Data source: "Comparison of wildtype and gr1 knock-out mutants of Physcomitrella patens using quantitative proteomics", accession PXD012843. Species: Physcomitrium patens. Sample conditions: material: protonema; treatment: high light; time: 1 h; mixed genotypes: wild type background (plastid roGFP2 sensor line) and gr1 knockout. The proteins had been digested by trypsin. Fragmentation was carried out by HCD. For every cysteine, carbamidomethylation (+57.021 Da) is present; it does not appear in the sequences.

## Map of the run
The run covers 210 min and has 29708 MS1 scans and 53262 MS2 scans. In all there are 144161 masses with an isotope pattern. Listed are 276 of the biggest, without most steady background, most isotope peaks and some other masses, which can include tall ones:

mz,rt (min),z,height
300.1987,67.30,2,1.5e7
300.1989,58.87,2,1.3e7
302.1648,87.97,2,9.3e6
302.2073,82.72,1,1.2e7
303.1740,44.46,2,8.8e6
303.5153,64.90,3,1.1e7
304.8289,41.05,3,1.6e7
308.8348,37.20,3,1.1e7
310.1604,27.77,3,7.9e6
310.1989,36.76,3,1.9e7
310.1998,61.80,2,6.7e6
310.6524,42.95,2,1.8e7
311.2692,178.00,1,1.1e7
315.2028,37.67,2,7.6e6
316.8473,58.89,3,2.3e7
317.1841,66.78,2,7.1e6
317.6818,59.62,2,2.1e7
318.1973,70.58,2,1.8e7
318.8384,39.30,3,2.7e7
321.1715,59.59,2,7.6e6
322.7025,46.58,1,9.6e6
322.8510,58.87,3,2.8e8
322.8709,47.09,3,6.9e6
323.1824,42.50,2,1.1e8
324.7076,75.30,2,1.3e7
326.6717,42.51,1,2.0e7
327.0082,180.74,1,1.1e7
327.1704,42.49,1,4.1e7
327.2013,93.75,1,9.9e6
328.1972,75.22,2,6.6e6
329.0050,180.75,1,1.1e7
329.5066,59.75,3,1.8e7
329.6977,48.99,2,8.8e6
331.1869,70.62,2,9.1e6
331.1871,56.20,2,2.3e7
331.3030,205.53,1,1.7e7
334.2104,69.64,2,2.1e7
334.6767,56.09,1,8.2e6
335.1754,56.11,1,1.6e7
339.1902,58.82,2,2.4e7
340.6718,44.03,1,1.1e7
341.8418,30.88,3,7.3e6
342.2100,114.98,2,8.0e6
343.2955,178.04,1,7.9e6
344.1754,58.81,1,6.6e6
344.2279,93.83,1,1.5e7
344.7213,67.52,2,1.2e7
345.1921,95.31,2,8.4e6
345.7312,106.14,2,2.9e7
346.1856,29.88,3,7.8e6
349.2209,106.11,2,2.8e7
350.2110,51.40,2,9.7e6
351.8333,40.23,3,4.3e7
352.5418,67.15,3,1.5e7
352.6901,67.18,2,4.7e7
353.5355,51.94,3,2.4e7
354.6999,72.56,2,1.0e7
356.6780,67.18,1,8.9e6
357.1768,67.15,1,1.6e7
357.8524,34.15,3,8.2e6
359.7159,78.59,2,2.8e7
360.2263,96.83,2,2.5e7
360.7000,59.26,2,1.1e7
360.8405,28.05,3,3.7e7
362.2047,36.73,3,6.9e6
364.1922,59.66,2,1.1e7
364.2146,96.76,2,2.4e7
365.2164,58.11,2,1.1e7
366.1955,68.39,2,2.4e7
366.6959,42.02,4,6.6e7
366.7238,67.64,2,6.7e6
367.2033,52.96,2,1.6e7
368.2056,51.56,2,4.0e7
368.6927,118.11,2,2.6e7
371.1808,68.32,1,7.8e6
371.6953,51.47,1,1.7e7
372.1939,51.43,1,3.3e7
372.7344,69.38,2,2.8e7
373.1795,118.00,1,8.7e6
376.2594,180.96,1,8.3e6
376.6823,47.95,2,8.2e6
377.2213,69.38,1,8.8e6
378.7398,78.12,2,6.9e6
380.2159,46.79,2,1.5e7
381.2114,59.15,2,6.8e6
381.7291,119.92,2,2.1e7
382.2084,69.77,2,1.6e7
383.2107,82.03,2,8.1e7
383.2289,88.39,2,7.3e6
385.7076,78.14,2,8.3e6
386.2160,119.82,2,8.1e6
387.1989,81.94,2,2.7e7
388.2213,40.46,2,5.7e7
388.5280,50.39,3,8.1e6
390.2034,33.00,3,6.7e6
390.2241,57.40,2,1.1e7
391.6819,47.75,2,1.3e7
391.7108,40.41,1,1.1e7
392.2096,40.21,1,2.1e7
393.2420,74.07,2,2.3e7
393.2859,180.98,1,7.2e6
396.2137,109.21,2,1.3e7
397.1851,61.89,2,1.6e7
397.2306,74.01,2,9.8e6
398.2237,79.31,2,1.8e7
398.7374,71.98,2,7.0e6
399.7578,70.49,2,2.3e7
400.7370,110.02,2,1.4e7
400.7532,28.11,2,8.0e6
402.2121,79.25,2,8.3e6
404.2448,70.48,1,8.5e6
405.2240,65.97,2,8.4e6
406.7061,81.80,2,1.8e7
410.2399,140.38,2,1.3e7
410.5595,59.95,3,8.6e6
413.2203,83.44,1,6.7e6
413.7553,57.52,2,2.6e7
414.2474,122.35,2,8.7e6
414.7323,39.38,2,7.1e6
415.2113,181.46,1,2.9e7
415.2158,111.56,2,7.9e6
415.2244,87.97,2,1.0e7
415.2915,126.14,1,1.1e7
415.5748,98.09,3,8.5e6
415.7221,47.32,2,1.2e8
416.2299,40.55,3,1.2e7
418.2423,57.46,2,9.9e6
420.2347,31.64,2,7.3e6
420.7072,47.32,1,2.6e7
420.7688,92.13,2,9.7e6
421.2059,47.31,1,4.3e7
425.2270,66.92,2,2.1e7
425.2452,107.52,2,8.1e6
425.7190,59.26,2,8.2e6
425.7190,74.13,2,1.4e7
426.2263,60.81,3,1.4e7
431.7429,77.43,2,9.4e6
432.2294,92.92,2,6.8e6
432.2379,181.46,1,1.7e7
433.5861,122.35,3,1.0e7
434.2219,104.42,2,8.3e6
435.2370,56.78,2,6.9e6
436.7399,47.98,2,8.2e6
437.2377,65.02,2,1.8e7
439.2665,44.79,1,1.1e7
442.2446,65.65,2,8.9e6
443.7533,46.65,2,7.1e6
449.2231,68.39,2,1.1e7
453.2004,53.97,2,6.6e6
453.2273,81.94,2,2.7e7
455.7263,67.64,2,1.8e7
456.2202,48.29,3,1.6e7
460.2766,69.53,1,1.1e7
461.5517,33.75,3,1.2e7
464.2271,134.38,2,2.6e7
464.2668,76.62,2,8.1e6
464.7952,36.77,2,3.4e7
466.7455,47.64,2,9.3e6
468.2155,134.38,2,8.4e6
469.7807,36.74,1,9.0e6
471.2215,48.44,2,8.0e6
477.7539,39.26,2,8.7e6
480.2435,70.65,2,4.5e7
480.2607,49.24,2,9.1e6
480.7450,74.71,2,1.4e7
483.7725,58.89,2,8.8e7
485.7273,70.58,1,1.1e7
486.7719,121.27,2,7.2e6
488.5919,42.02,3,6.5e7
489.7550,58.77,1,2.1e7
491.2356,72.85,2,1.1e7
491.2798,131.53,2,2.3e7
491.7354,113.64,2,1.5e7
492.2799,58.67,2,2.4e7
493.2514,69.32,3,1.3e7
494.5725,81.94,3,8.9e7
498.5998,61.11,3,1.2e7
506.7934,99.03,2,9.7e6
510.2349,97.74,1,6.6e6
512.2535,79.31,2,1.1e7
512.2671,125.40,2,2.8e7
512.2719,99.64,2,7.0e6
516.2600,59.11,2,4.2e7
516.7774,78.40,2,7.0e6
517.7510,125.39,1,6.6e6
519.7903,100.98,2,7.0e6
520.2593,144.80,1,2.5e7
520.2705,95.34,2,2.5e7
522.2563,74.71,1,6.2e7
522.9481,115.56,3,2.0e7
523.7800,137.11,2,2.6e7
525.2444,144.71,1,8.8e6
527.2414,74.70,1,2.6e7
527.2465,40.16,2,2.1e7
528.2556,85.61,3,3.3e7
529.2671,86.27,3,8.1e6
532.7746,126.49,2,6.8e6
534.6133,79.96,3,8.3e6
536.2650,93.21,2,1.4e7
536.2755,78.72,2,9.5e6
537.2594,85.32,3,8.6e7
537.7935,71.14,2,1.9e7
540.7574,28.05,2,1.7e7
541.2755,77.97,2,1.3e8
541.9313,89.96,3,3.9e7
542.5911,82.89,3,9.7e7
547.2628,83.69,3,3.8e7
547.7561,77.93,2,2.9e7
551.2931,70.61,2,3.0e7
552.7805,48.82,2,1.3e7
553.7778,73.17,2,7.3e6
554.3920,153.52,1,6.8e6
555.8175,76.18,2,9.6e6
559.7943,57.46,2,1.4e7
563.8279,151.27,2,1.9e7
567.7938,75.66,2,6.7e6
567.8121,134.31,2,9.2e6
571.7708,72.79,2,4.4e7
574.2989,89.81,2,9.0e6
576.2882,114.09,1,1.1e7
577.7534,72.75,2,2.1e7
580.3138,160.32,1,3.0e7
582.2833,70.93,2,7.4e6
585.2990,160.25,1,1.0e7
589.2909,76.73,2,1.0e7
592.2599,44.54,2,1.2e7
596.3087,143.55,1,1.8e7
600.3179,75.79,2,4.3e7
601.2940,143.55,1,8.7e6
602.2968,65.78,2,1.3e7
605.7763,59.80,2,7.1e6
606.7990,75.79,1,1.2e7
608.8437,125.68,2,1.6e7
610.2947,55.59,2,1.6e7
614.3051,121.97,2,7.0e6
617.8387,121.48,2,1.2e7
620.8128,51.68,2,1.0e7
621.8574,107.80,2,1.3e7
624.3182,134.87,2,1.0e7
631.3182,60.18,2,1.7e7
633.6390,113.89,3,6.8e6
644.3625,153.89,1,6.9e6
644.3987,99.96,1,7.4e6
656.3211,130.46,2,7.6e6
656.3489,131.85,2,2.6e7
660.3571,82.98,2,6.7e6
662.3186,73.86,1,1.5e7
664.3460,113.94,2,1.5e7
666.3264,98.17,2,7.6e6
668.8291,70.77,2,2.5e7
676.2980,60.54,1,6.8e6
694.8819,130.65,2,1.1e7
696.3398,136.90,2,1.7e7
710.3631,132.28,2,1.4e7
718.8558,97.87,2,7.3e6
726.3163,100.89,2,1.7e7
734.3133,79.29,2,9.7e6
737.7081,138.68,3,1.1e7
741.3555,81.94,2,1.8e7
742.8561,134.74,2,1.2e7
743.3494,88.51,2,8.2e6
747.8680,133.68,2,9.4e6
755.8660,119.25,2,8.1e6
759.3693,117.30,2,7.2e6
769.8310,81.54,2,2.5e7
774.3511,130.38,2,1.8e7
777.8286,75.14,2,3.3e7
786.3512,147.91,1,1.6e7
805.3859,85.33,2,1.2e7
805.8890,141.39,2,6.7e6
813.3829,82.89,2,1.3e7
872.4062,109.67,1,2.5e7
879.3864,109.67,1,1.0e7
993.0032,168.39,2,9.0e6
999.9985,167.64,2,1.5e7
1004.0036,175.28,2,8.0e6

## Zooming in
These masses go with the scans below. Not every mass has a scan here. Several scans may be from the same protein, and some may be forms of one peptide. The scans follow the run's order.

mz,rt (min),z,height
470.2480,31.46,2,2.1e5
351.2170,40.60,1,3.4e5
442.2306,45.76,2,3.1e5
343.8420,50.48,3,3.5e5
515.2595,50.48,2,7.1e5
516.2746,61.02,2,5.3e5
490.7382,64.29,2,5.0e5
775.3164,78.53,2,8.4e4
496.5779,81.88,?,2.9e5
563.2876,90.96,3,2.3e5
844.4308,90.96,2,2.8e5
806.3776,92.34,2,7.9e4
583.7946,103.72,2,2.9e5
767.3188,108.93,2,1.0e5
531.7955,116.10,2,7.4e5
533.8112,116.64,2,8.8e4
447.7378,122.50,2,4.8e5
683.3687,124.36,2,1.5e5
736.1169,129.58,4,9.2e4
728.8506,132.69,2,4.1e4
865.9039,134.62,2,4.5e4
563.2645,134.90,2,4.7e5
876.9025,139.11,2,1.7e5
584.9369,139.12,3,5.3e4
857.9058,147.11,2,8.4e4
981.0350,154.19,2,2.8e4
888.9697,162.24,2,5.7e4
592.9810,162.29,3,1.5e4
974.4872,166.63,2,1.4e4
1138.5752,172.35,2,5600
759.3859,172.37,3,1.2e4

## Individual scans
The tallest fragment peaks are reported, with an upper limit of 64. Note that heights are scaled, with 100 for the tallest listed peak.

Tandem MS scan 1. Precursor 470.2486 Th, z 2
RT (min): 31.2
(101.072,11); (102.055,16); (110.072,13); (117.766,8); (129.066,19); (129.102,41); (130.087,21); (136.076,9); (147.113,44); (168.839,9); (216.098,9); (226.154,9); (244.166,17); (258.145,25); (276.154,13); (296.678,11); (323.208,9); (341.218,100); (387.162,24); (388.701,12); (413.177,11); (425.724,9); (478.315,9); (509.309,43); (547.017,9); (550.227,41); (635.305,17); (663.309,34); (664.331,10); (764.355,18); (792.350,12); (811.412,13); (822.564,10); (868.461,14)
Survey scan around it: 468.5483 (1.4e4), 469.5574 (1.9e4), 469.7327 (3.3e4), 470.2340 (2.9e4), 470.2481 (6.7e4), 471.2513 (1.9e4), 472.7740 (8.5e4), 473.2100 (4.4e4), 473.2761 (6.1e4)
Rank 1: AGSNTPAPPK (prob. 99%)
From: Uncharacterized protein (LOC112285932, A0A2K1K6D3)
Identified fragments: 147.113 y(1), 244.166 y(2), 341.218 y(3), 509.309 y(5), 868.461 y(9), 129.066 b(2), 216.098 b(3), 129.102 y(1)-H2O, 130.087 y(1)-NH3, 226.154 y(2)-H2O, 323.208 y(3)-H2O, 296.678 y(6)-H2O^2, 425.724 y(9)-H2O^2, 413.177 b(5)-H2O, 101.072 a(2)

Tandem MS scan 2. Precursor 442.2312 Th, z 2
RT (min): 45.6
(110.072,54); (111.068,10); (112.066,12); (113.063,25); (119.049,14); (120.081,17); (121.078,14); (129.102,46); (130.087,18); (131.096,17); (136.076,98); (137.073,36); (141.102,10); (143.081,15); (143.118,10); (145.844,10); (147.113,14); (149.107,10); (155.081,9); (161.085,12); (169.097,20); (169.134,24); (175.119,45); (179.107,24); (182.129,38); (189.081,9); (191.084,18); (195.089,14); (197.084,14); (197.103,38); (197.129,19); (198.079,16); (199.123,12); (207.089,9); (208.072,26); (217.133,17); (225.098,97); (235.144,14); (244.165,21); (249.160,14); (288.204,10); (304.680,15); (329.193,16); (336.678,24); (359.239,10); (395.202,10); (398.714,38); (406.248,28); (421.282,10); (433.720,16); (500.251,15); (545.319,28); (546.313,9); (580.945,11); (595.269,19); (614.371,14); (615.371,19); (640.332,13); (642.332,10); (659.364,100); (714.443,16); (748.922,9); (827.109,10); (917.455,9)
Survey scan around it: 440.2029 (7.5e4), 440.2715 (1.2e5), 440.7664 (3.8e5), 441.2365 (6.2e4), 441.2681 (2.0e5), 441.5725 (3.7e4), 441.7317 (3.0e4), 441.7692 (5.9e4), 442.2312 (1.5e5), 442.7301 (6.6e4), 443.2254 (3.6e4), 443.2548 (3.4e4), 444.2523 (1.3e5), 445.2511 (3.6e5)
Rank 1: SHNWALR (prob. 98%)
From: Uncharacterized protein (LOC112285932, A0A2K1K6D3)
Identified fragments: 175.119 y(1), 288.204 y(2), 359.239 y(3), 545.319 y(4), 659.364 y(5), 398.714 y(6)^2, 225.098 b(2), 642.332 y(5)-NH3, 207.089 b(2)-H2O, 197.103 a(2), 433.720 prec-NH3^2, 110.072 immonium H

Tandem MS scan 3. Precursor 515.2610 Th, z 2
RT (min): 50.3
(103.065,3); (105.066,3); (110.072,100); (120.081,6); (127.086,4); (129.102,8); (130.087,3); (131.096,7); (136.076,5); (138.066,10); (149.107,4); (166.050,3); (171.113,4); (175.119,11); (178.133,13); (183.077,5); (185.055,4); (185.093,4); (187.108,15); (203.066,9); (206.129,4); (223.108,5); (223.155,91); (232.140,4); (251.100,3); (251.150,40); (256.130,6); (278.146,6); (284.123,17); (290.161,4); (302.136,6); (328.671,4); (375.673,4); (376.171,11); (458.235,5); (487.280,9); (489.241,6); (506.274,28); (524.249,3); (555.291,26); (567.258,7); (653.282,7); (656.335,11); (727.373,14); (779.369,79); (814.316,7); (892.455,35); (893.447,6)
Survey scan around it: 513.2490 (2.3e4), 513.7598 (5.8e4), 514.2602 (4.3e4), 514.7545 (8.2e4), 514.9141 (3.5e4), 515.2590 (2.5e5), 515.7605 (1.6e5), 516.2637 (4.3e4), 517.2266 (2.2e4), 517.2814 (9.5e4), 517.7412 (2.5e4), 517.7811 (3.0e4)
Rank 1: HIGSEPSFR (prob. 95%)
From: Uncharacterized protein (LOC112285932, A0A2K1K6D3)
Identified fragments: 175.119 y(1), 506.274 y(4), 779.369 y(7), 892.455 y(8), 251.150 b(2), 524.249 b(5), 489.241 y(4)-NH3, 290.161 b(3)-H2O, 223.155 a(2), 171.113 internal IG, 185.093 internal PS, 110.072 immonium H, 120.081 immonium F

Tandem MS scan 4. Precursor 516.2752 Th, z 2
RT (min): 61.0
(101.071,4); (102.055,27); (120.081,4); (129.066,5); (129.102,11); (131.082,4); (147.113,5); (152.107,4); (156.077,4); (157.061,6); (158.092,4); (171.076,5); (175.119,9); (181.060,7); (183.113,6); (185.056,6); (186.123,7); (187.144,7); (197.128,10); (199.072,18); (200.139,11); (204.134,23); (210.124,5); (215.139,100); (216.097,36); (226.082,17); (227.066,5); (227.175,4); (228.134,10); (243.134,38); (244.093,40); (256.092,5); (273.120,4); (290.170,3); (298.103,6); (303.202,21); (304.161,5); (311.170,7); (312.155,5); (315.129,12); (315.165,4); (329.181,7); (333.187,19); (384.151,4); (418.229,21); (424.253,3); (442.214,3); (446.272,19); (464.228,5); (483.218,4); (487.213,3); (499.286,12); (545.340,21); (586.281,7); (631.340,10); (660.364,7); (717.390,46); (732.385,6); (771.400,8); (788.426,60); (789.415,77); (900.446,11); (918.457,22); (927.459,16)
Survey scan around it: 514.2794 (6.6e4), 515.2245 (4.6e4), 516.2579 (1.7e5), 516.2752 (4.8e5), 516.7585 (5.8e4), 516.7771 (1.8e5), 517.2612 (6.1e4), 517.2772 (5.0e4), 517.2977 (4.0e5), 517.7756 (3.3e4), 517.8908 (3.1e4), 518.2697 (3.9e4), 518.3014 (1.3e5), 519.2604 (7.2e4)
Rank 1: LEGTNVDVGK (prob. 99%)
From: Succinate--CoA ligase [ADP-forming] subunit beta, mitochondrial (LOC112273605, A0A2K1IU67)
Identified fragments: 147.113 y(1), 204.134 y(2), 303.202 y(3), 418.229 y(4), 631.340 y(6), 732.385 y(7), 789.415 y(8), 918.457 y(9), 243.134 b(2), 129.102 y(1)-H2O, 186.123 y(2)-H2O, 499.286 y(5)-H2O, 771.400 y(8)-H2O, 900.446 y(9)-H2O, 215.139 a(2), 273.120 internal GTN, 315.165 internal TNV, 102.055 immonium E
Probable co-eluting peptide: NEAGDVIGTR, 2+, precursor 516.26. Ions: 175.119 y(1), 244.093 b(2), 315.129 b(3), 333.187 y(3), 446.272 y(4), 545.340 y(5), 660.364 y(6), 717.390 y(7), 788.426 y(8)

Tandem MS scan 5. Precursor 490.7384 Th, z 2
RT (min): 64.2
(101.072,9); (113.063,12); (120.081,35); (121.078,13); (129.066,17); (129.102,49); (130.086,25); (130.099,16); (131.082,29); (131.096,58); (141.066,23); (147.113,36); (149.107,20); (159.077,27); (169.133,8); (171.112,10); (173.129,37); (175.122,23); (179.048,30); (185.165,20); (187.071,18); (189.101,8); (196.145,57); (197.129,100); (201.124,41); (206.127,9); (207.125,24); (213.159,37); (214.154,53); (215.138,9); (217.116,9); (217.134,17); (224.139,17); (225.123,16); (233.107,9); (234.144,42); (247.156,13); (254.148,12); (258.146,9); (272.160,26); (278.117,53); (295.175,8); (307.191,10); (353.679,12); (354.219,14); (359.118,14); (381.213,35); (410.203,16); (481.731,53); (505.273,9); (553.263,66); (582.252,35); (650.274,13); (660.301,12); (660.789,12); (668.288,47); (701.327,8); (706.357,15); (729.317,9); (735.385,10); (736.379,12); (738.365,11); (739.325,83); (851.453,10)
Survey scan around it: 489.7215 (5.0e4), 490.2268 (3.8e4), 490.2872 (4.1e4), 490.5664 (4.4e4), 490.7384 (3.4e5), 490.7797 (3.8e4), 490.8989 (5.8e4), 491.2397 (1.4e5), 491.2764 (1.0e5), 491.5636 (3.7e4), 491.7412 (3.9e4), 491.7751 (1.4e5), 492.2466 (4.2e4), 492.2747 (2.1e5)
Rank 1: QLADGDFSK (prob. 99%)
From: Uncharacterized protein (LOC112285932, A0A2K1K6D3)
Identified fragments: 147.113 y(1), 234.144 y(2), 381.213 y(3), 553.263 y(5), 668.288 y(6), 739.325 y(7), 129.102 y(1)-H2O, 130.086 y(1)-NH3, 217.116 y(2)-NH3, 650.274 y(6)-H2O, 224.139 b(2)-H2O, 225.123 b(2)-NH3, 295.175 b(3)-H2O, 410.203 b(4)-H2O, 582.252 b(6)-H2O, 729.317 b(7)-H2O, 101.072 a(1), 214.154 a(2), 481.731 prec-H2O^2, 359.118 internal ADGD, 120.081 immonium F

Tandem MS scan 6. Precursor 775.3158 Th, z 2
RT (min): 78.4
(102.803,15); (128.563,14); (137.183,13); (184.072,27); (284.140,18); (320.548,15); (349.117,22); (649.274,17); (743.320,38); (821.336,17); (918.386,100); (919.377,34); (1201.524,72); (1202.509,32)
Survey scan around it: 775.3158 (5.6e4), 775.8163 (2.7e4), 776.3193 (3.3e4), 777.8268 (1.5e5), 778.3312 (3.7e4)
Rank 1: GSGM(ox)PWPGDESEER (prob. 90%)
From: Uncharacterized protein (LOC112285932, A0A2K1K6D3)
Identified fragments: 649.274 y(5), 821.336 y(7), 918.386 y(8), 1201.524 y(10), 349.117 b(4), 184.072 b(3)-H2O, 743.320 prec-CH4SO^2, 284.140 internal PW

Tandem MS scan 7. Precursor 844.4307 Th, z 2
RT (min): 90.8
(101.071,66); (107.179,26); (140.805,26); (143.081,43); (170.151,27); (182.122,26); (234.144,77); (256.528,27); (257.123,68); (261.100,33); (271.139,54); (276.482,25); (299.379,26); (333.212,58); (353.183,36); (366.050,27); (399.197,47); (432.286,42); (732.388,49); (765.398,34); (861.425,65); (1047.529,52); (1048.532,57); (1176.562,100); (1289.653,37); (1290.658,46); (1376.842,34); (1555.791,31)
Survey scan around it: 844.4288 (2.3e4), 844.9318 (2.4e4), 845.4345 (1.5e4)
Rank 1: AAQQLESVEGNEVVSK (prob. 99%)
From: Uncharacterized protein (LOC112285932, A0A2K1K6D3)
Identified fragments: 234.144 y(2), 333.212 y(3), 732.388 y(7), 861.425 y(8), 1047.529 y(10), 1176.562 y(11), 1289.653 y(12), 143.081 b(2), 271.139 b(3), 399.197 b(4), 257.123 internal QQ, 101.071 immonium Q, 1048.532 y(10) isotope, 1290.658 y(12) isotope

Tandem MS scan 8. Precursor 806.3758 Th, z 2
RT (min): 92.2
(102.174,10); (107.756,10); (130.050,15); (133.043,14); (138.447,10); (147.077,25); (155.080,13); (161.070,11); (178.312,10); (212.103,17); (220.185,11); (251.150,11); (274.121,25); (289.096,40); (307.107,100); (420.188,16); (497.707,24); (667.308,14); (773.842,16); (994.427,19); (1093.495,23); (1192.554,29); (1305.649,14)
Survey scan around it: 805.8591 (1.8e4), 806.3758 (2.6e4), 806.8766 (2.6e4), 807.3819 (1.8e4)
Rank 1: LHNNTSPDDVVICQ (prob. 99%)
From: Uncharacterized protein (LOC112285932, A0A2K1K6D3)
Identified fragments: 147.077 y(1), 307.107 y(2), 420.188 y(3), 251.150 b(2), 667.308 b(6), 994.427 b(9), 497.707 b(9)^2, 1093.495 b(10), 1192.554 b(11), 1305.649 b(12), 130.050 y(1)-NH3, 289.096 y(2)-H2O, 274.121 internal IC, 133.043 immonium C(cam)

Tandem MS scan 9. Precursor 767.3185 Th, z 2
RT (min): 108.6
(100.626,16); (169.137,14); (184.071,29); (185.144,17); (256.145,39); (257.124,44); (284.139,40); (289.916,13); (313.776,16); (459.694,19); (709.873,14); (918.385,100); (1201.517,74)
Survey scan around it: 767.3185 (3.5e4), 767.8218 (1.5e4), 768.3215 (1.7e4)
Rank 1: GSGMPWPGDESEER (prob. 60%)
From: Uncharacterized protein (LOC112285932, A0A2K1K6D3), if the peptide is right
Identified fragments: 918.385 y(8), 459.694 y(8)^2, 1201.517 y(10), 184.071 b(3)-H2O, 256.145 internal PW-CO, 284.139 internal PW

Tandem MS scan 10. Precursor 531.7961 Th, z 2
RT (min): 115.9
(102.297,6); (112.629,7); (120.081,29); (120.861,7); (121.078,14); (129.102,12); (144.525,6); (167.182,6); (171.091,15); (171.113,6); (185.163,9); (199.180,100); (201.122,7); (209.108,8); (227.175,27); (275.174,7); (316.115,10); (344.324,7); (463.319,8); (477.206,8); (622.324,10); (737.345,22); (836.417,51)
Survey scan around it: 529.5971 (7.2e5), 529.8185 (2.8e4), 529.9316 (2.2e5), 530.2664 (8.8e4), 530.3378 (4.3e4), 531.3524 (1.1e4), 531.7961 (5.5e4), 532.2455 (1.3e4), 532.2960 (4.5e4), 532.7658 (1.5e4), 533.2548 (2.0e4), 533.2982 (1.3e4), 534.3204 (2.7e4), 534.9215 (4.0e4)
Rank 1: LIVDEAFQK (prob. 99%)
From: Uncharacterized protein (LOC112285932, A0A2K1K6D3)
Identified fragments: 275.174 y(2), 622.324 y(5), 737.345 y(6), 836.417 y(7), 227.175 b(2), 129.102 y(1)-H2O, 199.180 a(2), 316.115 internal DEA, 120.081 immonium F

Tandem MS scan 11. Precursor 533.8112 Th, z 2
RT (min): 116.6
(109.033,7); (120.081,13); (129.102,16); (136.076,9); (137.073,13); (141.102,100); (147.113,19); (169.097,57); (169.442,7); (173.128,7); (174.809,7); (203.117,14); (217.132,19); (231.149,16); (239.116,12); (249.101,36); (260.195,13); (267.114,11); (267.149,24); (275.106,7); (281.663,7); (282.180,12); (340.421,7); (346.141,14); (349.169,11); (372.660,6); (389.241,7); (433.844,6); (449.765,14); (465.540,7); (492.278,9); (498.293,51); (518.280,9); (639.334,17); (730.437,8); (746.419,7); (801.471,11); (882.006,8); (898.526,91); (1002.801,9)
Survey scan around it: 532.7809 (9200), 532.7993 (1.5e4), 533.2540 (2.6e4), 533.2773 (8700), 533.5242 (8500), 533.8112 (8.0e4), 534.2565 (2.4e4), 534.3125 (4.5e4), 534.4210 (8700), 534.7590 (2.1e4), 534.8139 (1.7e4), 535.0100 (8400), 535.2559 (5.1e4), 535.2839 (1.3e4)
Rank 1: APPALVEELK (prob. 99%)
From: Uncharacterized protein (LOC112285932, A0A2K1K6D3)
Identified fragments: 147.113 y(1), 260.195 y(2), 389.241 y(3), 518.280 y(4), 730.437 y(6), 801.471 y(7), 898.526 y(8), 449.765 y(8)^2, 498.293 y(9)^2, 169.097 b(2), 129.102 y(1)-H2O, 141.102 a(2), 282.180 internal PAL, 639.334 internal PALVEE

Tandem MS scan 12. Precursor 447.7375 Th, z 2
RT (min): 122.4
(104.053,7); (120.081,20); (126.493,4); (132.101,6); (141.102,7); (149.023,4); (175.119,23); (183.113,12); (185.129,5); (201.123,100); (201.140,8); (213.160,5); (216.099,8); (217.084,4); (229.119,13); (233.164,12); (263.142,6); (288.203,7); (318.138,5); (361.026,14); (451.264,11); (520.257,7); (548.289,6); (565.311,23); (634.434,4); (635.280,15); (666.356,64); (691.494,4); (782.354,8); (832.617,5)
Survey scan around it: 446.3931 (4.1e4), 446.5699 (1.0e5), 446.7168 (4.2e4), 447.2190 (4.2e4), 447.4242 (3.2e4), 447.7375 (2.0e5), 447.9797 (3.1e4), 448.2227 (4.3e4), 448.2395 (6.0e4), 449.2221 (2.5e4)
Rank 1: DLTNYLR (prob. 99%)
From: Uncharacterized protein (LOC112285932, A0A2K1K6D3)
Identified fragments: 175.119 y(1), 288.203 y(2), 451.264 y(3), 565.311 y(4), 666.356 y(5), 229.119 b(2), 548.289 y(4)-NH3, 201.123 a(2), 216.099 internal TN

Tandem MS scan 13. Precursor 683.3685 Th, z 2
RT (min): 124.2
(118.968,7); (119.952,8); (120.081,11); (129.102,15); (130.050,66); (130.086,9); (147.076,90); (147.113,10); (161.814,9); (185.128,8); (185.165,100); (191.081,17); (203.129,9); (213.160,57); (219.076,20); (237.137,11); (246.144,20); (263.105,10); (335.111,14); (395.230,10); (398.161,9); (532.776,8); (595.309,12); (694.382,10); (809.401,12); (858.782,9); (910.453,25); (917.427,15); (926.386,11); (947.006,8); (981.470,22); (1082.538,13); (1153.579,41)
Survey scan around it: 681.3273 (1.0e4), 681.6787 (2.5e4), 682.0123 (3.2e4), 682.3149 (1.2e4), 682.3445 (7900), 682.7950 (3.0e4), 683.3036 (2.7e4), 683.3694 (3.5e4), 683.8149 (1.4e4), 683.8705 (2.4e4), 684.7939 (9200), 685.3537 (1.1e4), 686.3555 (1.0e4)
Rank 1: VIATATDVAEFTK (prob. 99%)
From: Uncharacterized protein (LOC112285932, A0A2K1K6D3)
Identified fragments: 147.113 y(1), 395.230 y(3), 595.309 y(5), 694.382 y(6), 809.401 y(7), 910.453 y(8), 1082.538 y(10), 1153.579 y(11), 213.160 b(2), 129.102 y(1)-H2O, 130.086 y(1)-NH3, 185.165 a(2), 185.128 internal IA, 120.081 immonium F

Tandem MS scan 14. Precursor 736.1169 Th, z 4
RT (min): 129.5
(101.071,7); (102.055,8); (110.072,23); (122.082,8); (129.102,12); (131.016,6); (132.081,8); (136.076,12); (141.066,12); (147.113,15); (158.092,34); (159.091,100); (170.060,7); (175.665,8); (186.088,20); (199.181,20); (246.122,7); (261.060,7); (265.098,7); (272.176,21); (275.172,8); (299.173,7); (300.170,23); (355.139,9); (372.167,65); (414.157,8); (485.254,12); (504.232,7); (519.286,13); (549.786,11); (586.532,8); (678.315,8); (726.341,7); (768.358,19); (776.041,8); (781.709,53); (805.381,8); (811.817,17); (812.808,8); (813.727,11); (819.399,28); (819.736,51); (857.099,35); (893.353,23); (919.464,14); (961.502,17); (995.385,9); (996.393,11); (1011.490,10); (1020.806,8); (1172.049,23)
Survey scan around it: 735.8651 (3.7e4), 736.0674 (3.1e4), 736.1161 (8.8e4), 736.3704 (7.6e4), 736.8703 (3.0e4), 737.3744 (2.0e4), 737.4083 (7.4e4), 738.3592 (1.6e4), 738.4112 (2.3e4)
Rank 1: NAWIIPTNRPEGSYENHGAVQSPFQK picked at isotope +1 (prob. 90%)
From: Uncharacterized protein (LOC112285932, A0A2K1K6D3)
Identified fragments: 147.113 y(1), 275.172 y(2), 519.286 y(4), 961.502 y(9), 549.786 y(10)^2, 1172.049 y(21)^2, 781.709 y(21)^3, 819.399 y(22)^3, 857.099 y(23)^3, 186.088 b(2), 372.167 b(3), 485.254 b(4), 129.102 y(1)-H2O, 355.139 b(3)-NH3, 158.092 a(2), 272.176 internal WI-CO, 299.173 internal AVQ, 300.170 internal WI, 101.071 immonium Q, 102.055 immonium E, 110.072 immonium H, 136.076 immonium Y, 159.091 immonium W, 819.736 y(22)^3 isotope

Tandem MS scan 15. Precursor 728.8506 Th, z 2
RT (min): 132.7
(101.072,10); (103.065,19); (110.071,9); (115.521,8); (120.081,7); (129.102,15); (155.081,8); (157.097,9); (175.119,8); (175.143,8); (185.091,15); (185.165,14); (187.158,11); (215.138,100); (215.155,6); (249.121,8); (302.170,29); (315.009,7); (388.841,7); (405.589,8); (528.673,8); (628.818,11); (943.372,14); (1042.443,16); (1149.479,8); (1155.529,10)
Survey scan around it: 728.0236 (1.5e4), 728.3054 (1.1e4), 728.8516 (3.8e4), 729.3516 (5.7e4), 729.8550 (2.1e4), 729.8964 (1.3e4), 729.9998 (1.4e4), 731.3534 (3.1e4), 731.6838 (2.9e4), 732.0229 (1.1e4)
Rank 1: EAHM(ox)GSWQVISPV (prob. 85%)
From: Uncharacterized protein (LOC112285932, A0A2K1K6D3)
Identified fragments: 215.138 y(2), 302.170 y(3), 628.818 y(11)^2, 943.372 b(8), 1042.443 b(9), 1155.529 b(10), 157.097 internal SP-CO, 185.091 internal SP, 101.072 immonium Q, 110.071 immonium H

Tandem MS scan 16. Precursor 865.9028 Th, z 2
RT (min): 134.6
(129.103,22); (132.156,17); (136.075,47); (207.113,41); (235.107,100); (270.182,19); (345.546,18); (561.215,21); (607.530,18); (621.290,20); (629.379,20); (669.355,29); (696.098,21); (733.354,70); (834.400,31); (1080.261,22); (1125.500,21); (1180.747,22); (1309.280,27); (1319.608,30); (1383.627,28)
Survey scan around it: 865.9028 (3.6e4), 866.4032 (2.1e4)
Rank 1: YAISADEFTPDM(ox)VGAK (prob. 90%)
From: Uncharacterized protein (LOC112285932, A0A2K1K6D3)
Identified fragments: 733.354 y(7), 834.400 y(8), 1383.627 y(13), 235.107 b(2), 621.290 b(6), 129.103 y(1)-H2O, 669.355 y(7)-CH4SO, 1319.608 y(13)-CH4SO, 207.113 a(2), 136.075 immonium Y

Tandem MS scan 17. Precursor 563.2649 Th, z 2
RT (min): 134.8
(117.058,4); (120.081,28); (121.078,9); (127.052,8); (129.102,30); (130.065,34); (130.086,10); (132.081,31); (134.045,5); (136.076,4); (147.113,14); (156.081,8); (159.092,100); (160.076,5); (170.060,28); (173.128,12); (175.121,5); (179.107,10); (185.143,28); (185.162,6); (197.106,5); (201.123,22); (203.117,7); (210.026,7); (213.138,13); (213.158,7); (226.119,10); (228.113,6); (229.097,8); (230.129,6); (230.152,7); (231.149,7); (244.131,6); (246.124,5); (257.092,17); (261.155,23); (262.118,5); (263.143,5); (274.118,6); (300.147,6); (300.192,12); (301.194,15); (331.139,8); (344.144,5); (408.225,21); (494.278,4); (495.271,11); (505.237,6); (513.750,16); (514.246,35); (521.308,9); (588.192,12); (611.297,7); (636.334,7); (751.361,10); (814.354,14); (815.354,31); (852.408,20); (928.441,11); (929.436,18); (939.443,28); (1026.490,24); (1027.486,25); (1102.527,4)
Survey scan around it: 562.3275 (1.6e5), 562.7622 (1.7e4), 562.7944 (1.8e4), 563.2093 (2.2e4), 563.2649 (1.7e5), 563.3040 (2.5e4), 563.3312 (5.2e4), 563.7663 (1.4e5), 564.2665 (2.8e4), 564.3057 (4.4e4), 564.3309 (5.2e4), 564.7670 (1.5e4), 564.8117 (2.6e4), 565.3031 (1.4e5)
Rank 1: WSTDDLFNK (prob. 99%)
From: Uncharacterized protein (LOC112285932, A0A2K1K6D3)
Identified fragments: 147.113 y(1), 261.155 y(2), 408.225 y(3), 521.308 y(4), 636.334 y(5), 751.361 y(6), 852.408 y(7), 939.443 y(8), 274.118 b(2), 129.102 y(1)-H2O, 130.086 y(1)-NH3, 244.131 y(2)-NH3, 246.124 a(2), 344.144 internal DDL, 120.081 immonium F, 159.092 immonium W

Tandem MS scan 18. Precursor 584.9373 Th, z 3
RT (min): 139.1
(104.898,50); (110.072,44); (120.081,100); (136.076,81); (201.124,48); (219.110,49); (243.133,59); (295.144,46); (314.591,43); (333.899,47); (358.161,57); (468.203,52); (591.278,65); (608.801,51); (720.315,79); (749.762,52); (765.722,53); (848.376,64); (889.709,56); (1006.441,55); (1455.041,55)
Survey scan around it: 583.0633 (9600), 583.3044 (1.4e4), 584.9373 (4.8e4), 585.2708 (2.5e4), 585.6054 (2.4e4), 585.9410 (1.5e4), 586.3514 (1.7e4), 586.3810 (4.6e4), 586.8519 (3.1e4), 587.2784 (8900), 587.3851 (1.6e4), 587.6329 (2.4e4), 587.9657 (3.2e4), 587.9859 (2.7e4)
Rank 1: EFLEDIASQESEAER (prob. 90%)
From: Uncharacterized protein (LOC112285932, A0A2K1K6D3)
Identified fragments: 591.278 y(5), 720.315 y(6), 848.376 y(7), 468.203 y(8)^2, 1006.441 y(9), 358.161 internal LED, 120.081 immonium F

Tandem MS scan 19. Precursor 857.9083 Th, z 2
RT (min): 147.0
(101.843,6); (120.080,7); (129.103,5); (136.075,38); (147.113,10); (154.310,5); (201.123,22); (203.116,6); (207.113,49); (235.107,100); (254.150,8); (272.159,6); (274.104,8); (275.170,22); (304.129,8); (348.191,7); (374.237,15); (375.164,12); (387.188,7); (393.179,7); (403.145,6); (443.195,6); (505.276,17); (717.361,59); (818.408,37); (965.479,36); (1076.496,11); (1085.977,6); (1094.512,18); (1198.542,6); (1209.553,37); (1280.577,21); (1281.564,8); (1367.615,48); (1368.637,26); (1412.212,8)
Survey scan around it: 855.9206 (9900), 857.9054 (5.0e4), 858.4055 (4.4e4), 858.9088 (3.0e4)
Relative to scan 16, the neutral mass is about 15.99 Da lighter. The peaks in common include that scan's b(2). Moved by the same mass: that scan's y(7) to 717.361, y(8) to 818.408, y(13) to 1367.615.
Rank 1: YAISADEFTPDMVGAK (prob. 99%)
From: Uncharacterized protein (LOC112285932, A0A2K1K6D3)
Identified fragments: 147.113 y(1), 275.170 y(3), 374.237 y(4), 505.276 y(5), 717.361 y(7), 818.408 y(8), 965.479 y(9), 1094.512 y(10), 1209.553 y(11), 1280.577 y(12), 1367.615 y(13), 235.107 b(2), 348.191 b(3), 129.103 y(1)-H2O, 201.123 y(2)-NH3, 1076.496 y(10)-H2O, 207.113 a(2), 254.150 internal AIS-H2O, 272.159 internal AIS, 274.104 internal SAD, 387.188 internal ISAD, 403.145 internal SADE, 443.195 internal PDMV, 120.080 immonium F, 136.075 immonium Y

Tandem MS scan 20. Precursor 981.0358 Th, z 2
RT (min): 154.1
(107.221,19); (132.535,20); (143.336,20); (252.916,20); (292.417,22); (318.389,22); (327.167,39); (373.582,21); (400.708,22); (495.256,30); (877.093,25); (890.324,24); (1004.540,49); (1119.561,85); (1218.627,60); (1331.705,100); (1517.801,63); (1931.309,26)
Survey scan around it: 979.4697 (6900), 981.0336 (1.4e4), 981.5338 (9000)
Rank 1: VSGTVSVLVDQSSDSLVLR (prob. 90%)
From: Pectate lyase superfamily protein domain-containing protein (LOC112286379, A0A2K1K3Y9)
Identified fragments: 1004.540 y(9), 1119.561 y(10), 1218.627 y(11), 1331.705 y(12), 1517.801 y(14), 327.167 b(4)-H2O

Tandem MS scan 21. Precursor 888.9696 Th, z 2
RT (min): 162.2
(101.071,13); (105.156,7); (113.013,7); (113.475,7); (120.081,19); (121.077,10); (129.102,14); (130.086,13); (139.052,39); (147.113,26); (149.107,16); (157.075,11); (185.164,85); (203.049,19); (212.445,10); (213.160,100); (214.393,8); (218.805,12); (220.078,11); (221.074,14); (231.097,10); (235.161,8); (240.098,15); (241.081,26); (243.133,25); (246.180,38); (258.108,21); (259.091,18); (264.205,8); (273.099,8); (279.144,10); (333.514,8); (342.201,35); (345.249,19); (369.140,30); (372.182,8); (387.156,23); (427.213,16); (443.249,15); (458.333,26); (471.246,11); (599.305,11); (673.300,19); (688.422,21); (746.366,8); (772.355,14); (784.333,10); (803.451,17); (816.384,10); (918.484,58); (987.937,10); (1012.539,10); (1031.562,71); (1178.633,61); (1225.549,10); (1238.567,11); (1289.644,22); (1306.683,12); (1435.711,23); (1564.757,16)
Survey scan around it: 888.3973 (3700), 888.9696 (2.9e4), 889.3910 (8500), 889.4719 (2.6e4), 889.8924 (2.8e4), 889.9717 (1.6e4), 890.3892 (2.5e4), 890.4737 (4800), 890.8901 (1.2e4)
Rank 1: VLEEQFLDDTELVVK (prob. 99%)
From: Succinate--CoA ligase [ADP-forming] subunit beta, mitochondrial (LOC112273605, A0A2K1IU67)
Identified fragments: 147.113 y(1), 246.180 y(2), 345.249 y(3), 458.333 y(4), 688.422 y(6), 803.451 y(7), 918.484 y(8), 1031.562 y(9), 1178.633 y(10), 1306.683 y(11), 1435.711 y(12), 1564.757 y(13), 213.160 b(2), 342.201 b(3), 471.246 b(4), 599.305 b(5), 746.366 b(6), 129.102 y(1)-H2O, 130.086 y(1)-NH3, 1289.644 y(11)-NH3, 185.164 a(2), 443.249 a(4), 231.097 internal TE, 240.098 internal EQ-H2O, 241.081 internal EE-H2O, 243.133 internal LE, 258.108 internal EQ, 259.091 internal EE, 101.071 immonium Q, 120.081 immonium F

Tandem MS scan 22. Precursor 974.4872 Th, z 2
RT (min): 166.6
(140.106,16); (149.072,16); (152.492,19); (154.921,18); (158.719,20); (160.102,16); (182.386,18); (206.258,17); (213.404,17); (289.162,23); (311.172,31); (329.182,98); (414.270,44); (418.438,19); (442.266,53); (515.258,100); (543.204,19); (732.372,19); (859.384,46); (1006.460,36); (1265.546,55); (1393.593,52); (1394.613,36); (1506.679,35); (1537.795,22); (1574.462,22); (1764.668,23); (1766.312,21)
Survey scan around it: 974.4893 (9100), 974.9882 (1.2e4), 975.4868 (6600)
Rank 1: LTNLLQQMFSEQPENR (prob. 99%)
From: Uncharacterized protein (LOC112285932, A0A2K1K6D3)
Identified fragments: 289.162 y(2), 515.258 y(4), 859.384 y(7), 1006.460 y(8), 1265.546 y(10), 329.182 b(3), 442.266 b(4), 311.172 b(3)-H2O, 414.270 a(4)

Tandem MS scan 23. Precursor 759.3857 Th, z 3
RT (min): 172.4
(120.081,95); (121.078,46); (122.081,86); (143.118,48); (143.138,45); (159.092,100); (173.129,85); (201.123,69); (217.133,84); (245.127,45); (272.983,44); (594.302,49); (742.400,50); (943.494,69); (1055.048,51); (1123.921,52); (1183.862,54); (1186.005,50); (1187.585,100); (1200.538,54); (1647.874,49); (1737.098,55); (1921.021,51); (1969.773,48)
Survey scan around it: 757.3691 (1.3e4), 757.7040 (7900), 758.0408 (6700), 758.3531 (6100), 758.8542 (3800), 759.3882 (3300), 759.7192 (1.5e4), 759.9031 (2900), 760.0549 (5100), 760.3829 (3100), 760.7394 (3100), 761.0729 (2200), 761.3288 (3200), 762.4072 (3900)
Rank 1: TVVADNWFGVPFNSPNDAVVK (prob. 90%)
From: SMP-30/Gluconolactonase/LRE-like region domain-containing protein (LOC112281902, A0A2K1KQD2)
Identified fragments: 173.129 y(3)^2, 742.400 y(7), 943.494 y(9), 1187.585 y(11), 594.302 y(11)^2, 201.123 b(2), 217.133 internal PF-CO, 245.127 internal PF, 120.081 immonium F, 159.092 immonium W

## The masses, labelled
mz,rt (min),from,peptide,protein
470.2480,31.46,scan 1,AGSNTPAPPK,Uncharacterized protein (A0A2K1K6D3)
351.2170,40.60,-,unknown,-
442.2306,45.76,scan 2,SHNWALR,Uncharacterized protein (A0A2K1K6D3)
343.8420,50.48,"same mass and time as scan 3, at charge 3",HIGSEPSFR,Uncharacterized protein (A0A2K1K6D3)
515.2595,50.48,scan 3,HIGSEPSFR,Uncharacterized protein (A0A2K1K6D3)
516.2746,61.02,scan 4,LEGTNVDVGK,"Succinate--CoA ligase [ADP-forming] subunit beta, mitochondrial (A0A2K1IU67)"
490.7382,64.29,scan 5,QLADGDFSK,Uncharacterized protein (A0A2K1K6D3)
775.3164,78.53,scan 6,GSGM(ox)PWPGDESEER,Uncharacterized protein (A0A2K1K6D3)
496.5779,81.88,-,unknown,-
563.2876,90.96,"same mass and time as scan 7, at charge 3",AAQQLESVEGNEVVSK,Uncharacterized protein (A0A2K1K6D3)
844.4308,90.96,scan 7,AAQQLESVEGNEVVSK,Uncharacterized protein (A0A2K1K6D3)
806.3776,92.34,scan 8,LHNNTSPDDVVICQ,Uncharacterized protein (A0A2K1K6D3)
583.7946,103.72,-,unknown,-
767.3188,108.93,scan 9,GSGMPWPGDESEER (uncertain),"Uncharacterized protein (A0A2K1K6D3), if the peptide is right"
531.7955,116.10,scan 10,LIVDEAFQK,Uncharacterized protein (A0A2K1K6D3)
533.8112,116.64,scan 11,APPALVEELK,Uncharacterized protein (A0A2K1K6D3)
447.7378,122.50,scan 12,DLTNYLR,Uncharacterized protein (A0A2K1K6D3)
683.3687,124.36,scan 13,VIATATDVAEFTK,Uncharacterized protein (A0A2K1K6D3)
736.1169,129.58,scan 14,NAWIIPTNRPEGSYENHGAVQSPFQK picked at isotope +1,Uncharacterized protein (A0A2K1K6D3)
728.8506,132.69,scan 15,EAHM(ox)GSWQVISPV,Uncharacterized protein (A0A2K1K6D3)
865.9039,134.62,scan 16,YAISADEFTPDM(ox)VGAK,Uncharacterized protein (A0A2K1K6D3)
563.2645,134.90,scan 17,WSTDDLFNK,Uncharacterized protein (A0A2K1K6D3)
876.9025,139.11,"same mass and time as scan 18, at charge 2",EFLEDIASQESEAER,Uncharacterized protein (A0A2K1K6D3)
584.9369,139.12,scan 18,EFLEDIASQESEAER,Uncharacterized protein (A0A2K1K6D3)
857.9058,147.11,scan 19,YAISADEFTPDMVGAK,Uncharacterized protein (A0A2K1K6D3)
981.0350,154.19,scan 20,VSGTVSVLVDQSSDSLVLR,Pectate lyase superfamily protein domain-containing protein (A0A2K1K3Y9)
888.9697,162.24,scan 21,VLEEQFLDDTELVVK,"Succinate--CoA ligase [ADP-forming] subunit beta, mitochondrial (A0A2K1IU67)"
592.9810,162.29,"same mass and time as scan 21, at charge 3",VLEEQFLDDTELVVK,"Succinate--CoA ligase [ADP-forming] subunit beta, mitochondrial (A0A2K1IU67)"
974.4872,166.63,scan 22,LTNLLQQMFSEQPENR,Uncharacterized protein (A0A2K1K6D3)
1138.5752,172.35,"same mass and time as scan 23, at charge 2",TVVADNWFGVPFNSPNDAVVK,SMP-30/Gluconolactonase/LRE-like region domain-containing protein (A0A2K1KQD2)
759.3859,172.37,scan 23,TVVADNWFGVPFNSPNDAVVK,SMP-30/Gluconolactonase/LRE-like region domain-containing protein (A0A2K1KQD2)

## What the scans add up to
- Scans 1, 2, 3, 5, 6, 7, 8, 10, 11, 12, 13, 14, 15, 16, 17, 18, 19 and 22: 17 peptides of Uncharacterized protein (LOC112285932, A0A2K1K6D3). These scans cover residues 94-106, 155-180, 331-339, 346-355, 363-378, 515-529, 588-603, 650-663, 698-706, 716-722, 879-885, 956-968, 1102-1117, 1167-1175, 1188-1197, 1202-1215 and 1371-1379 of its 1420 residues. Scan 9 may belong here too.
- Scans 4 and 21: 2 peptides of Succinate--CoA ligase [ADP-forming] subunit beta, mitochondrial (LOC112273605, A0A2K1IU67). These scans cover residues 65-79 and 388-397 of its 426 residues.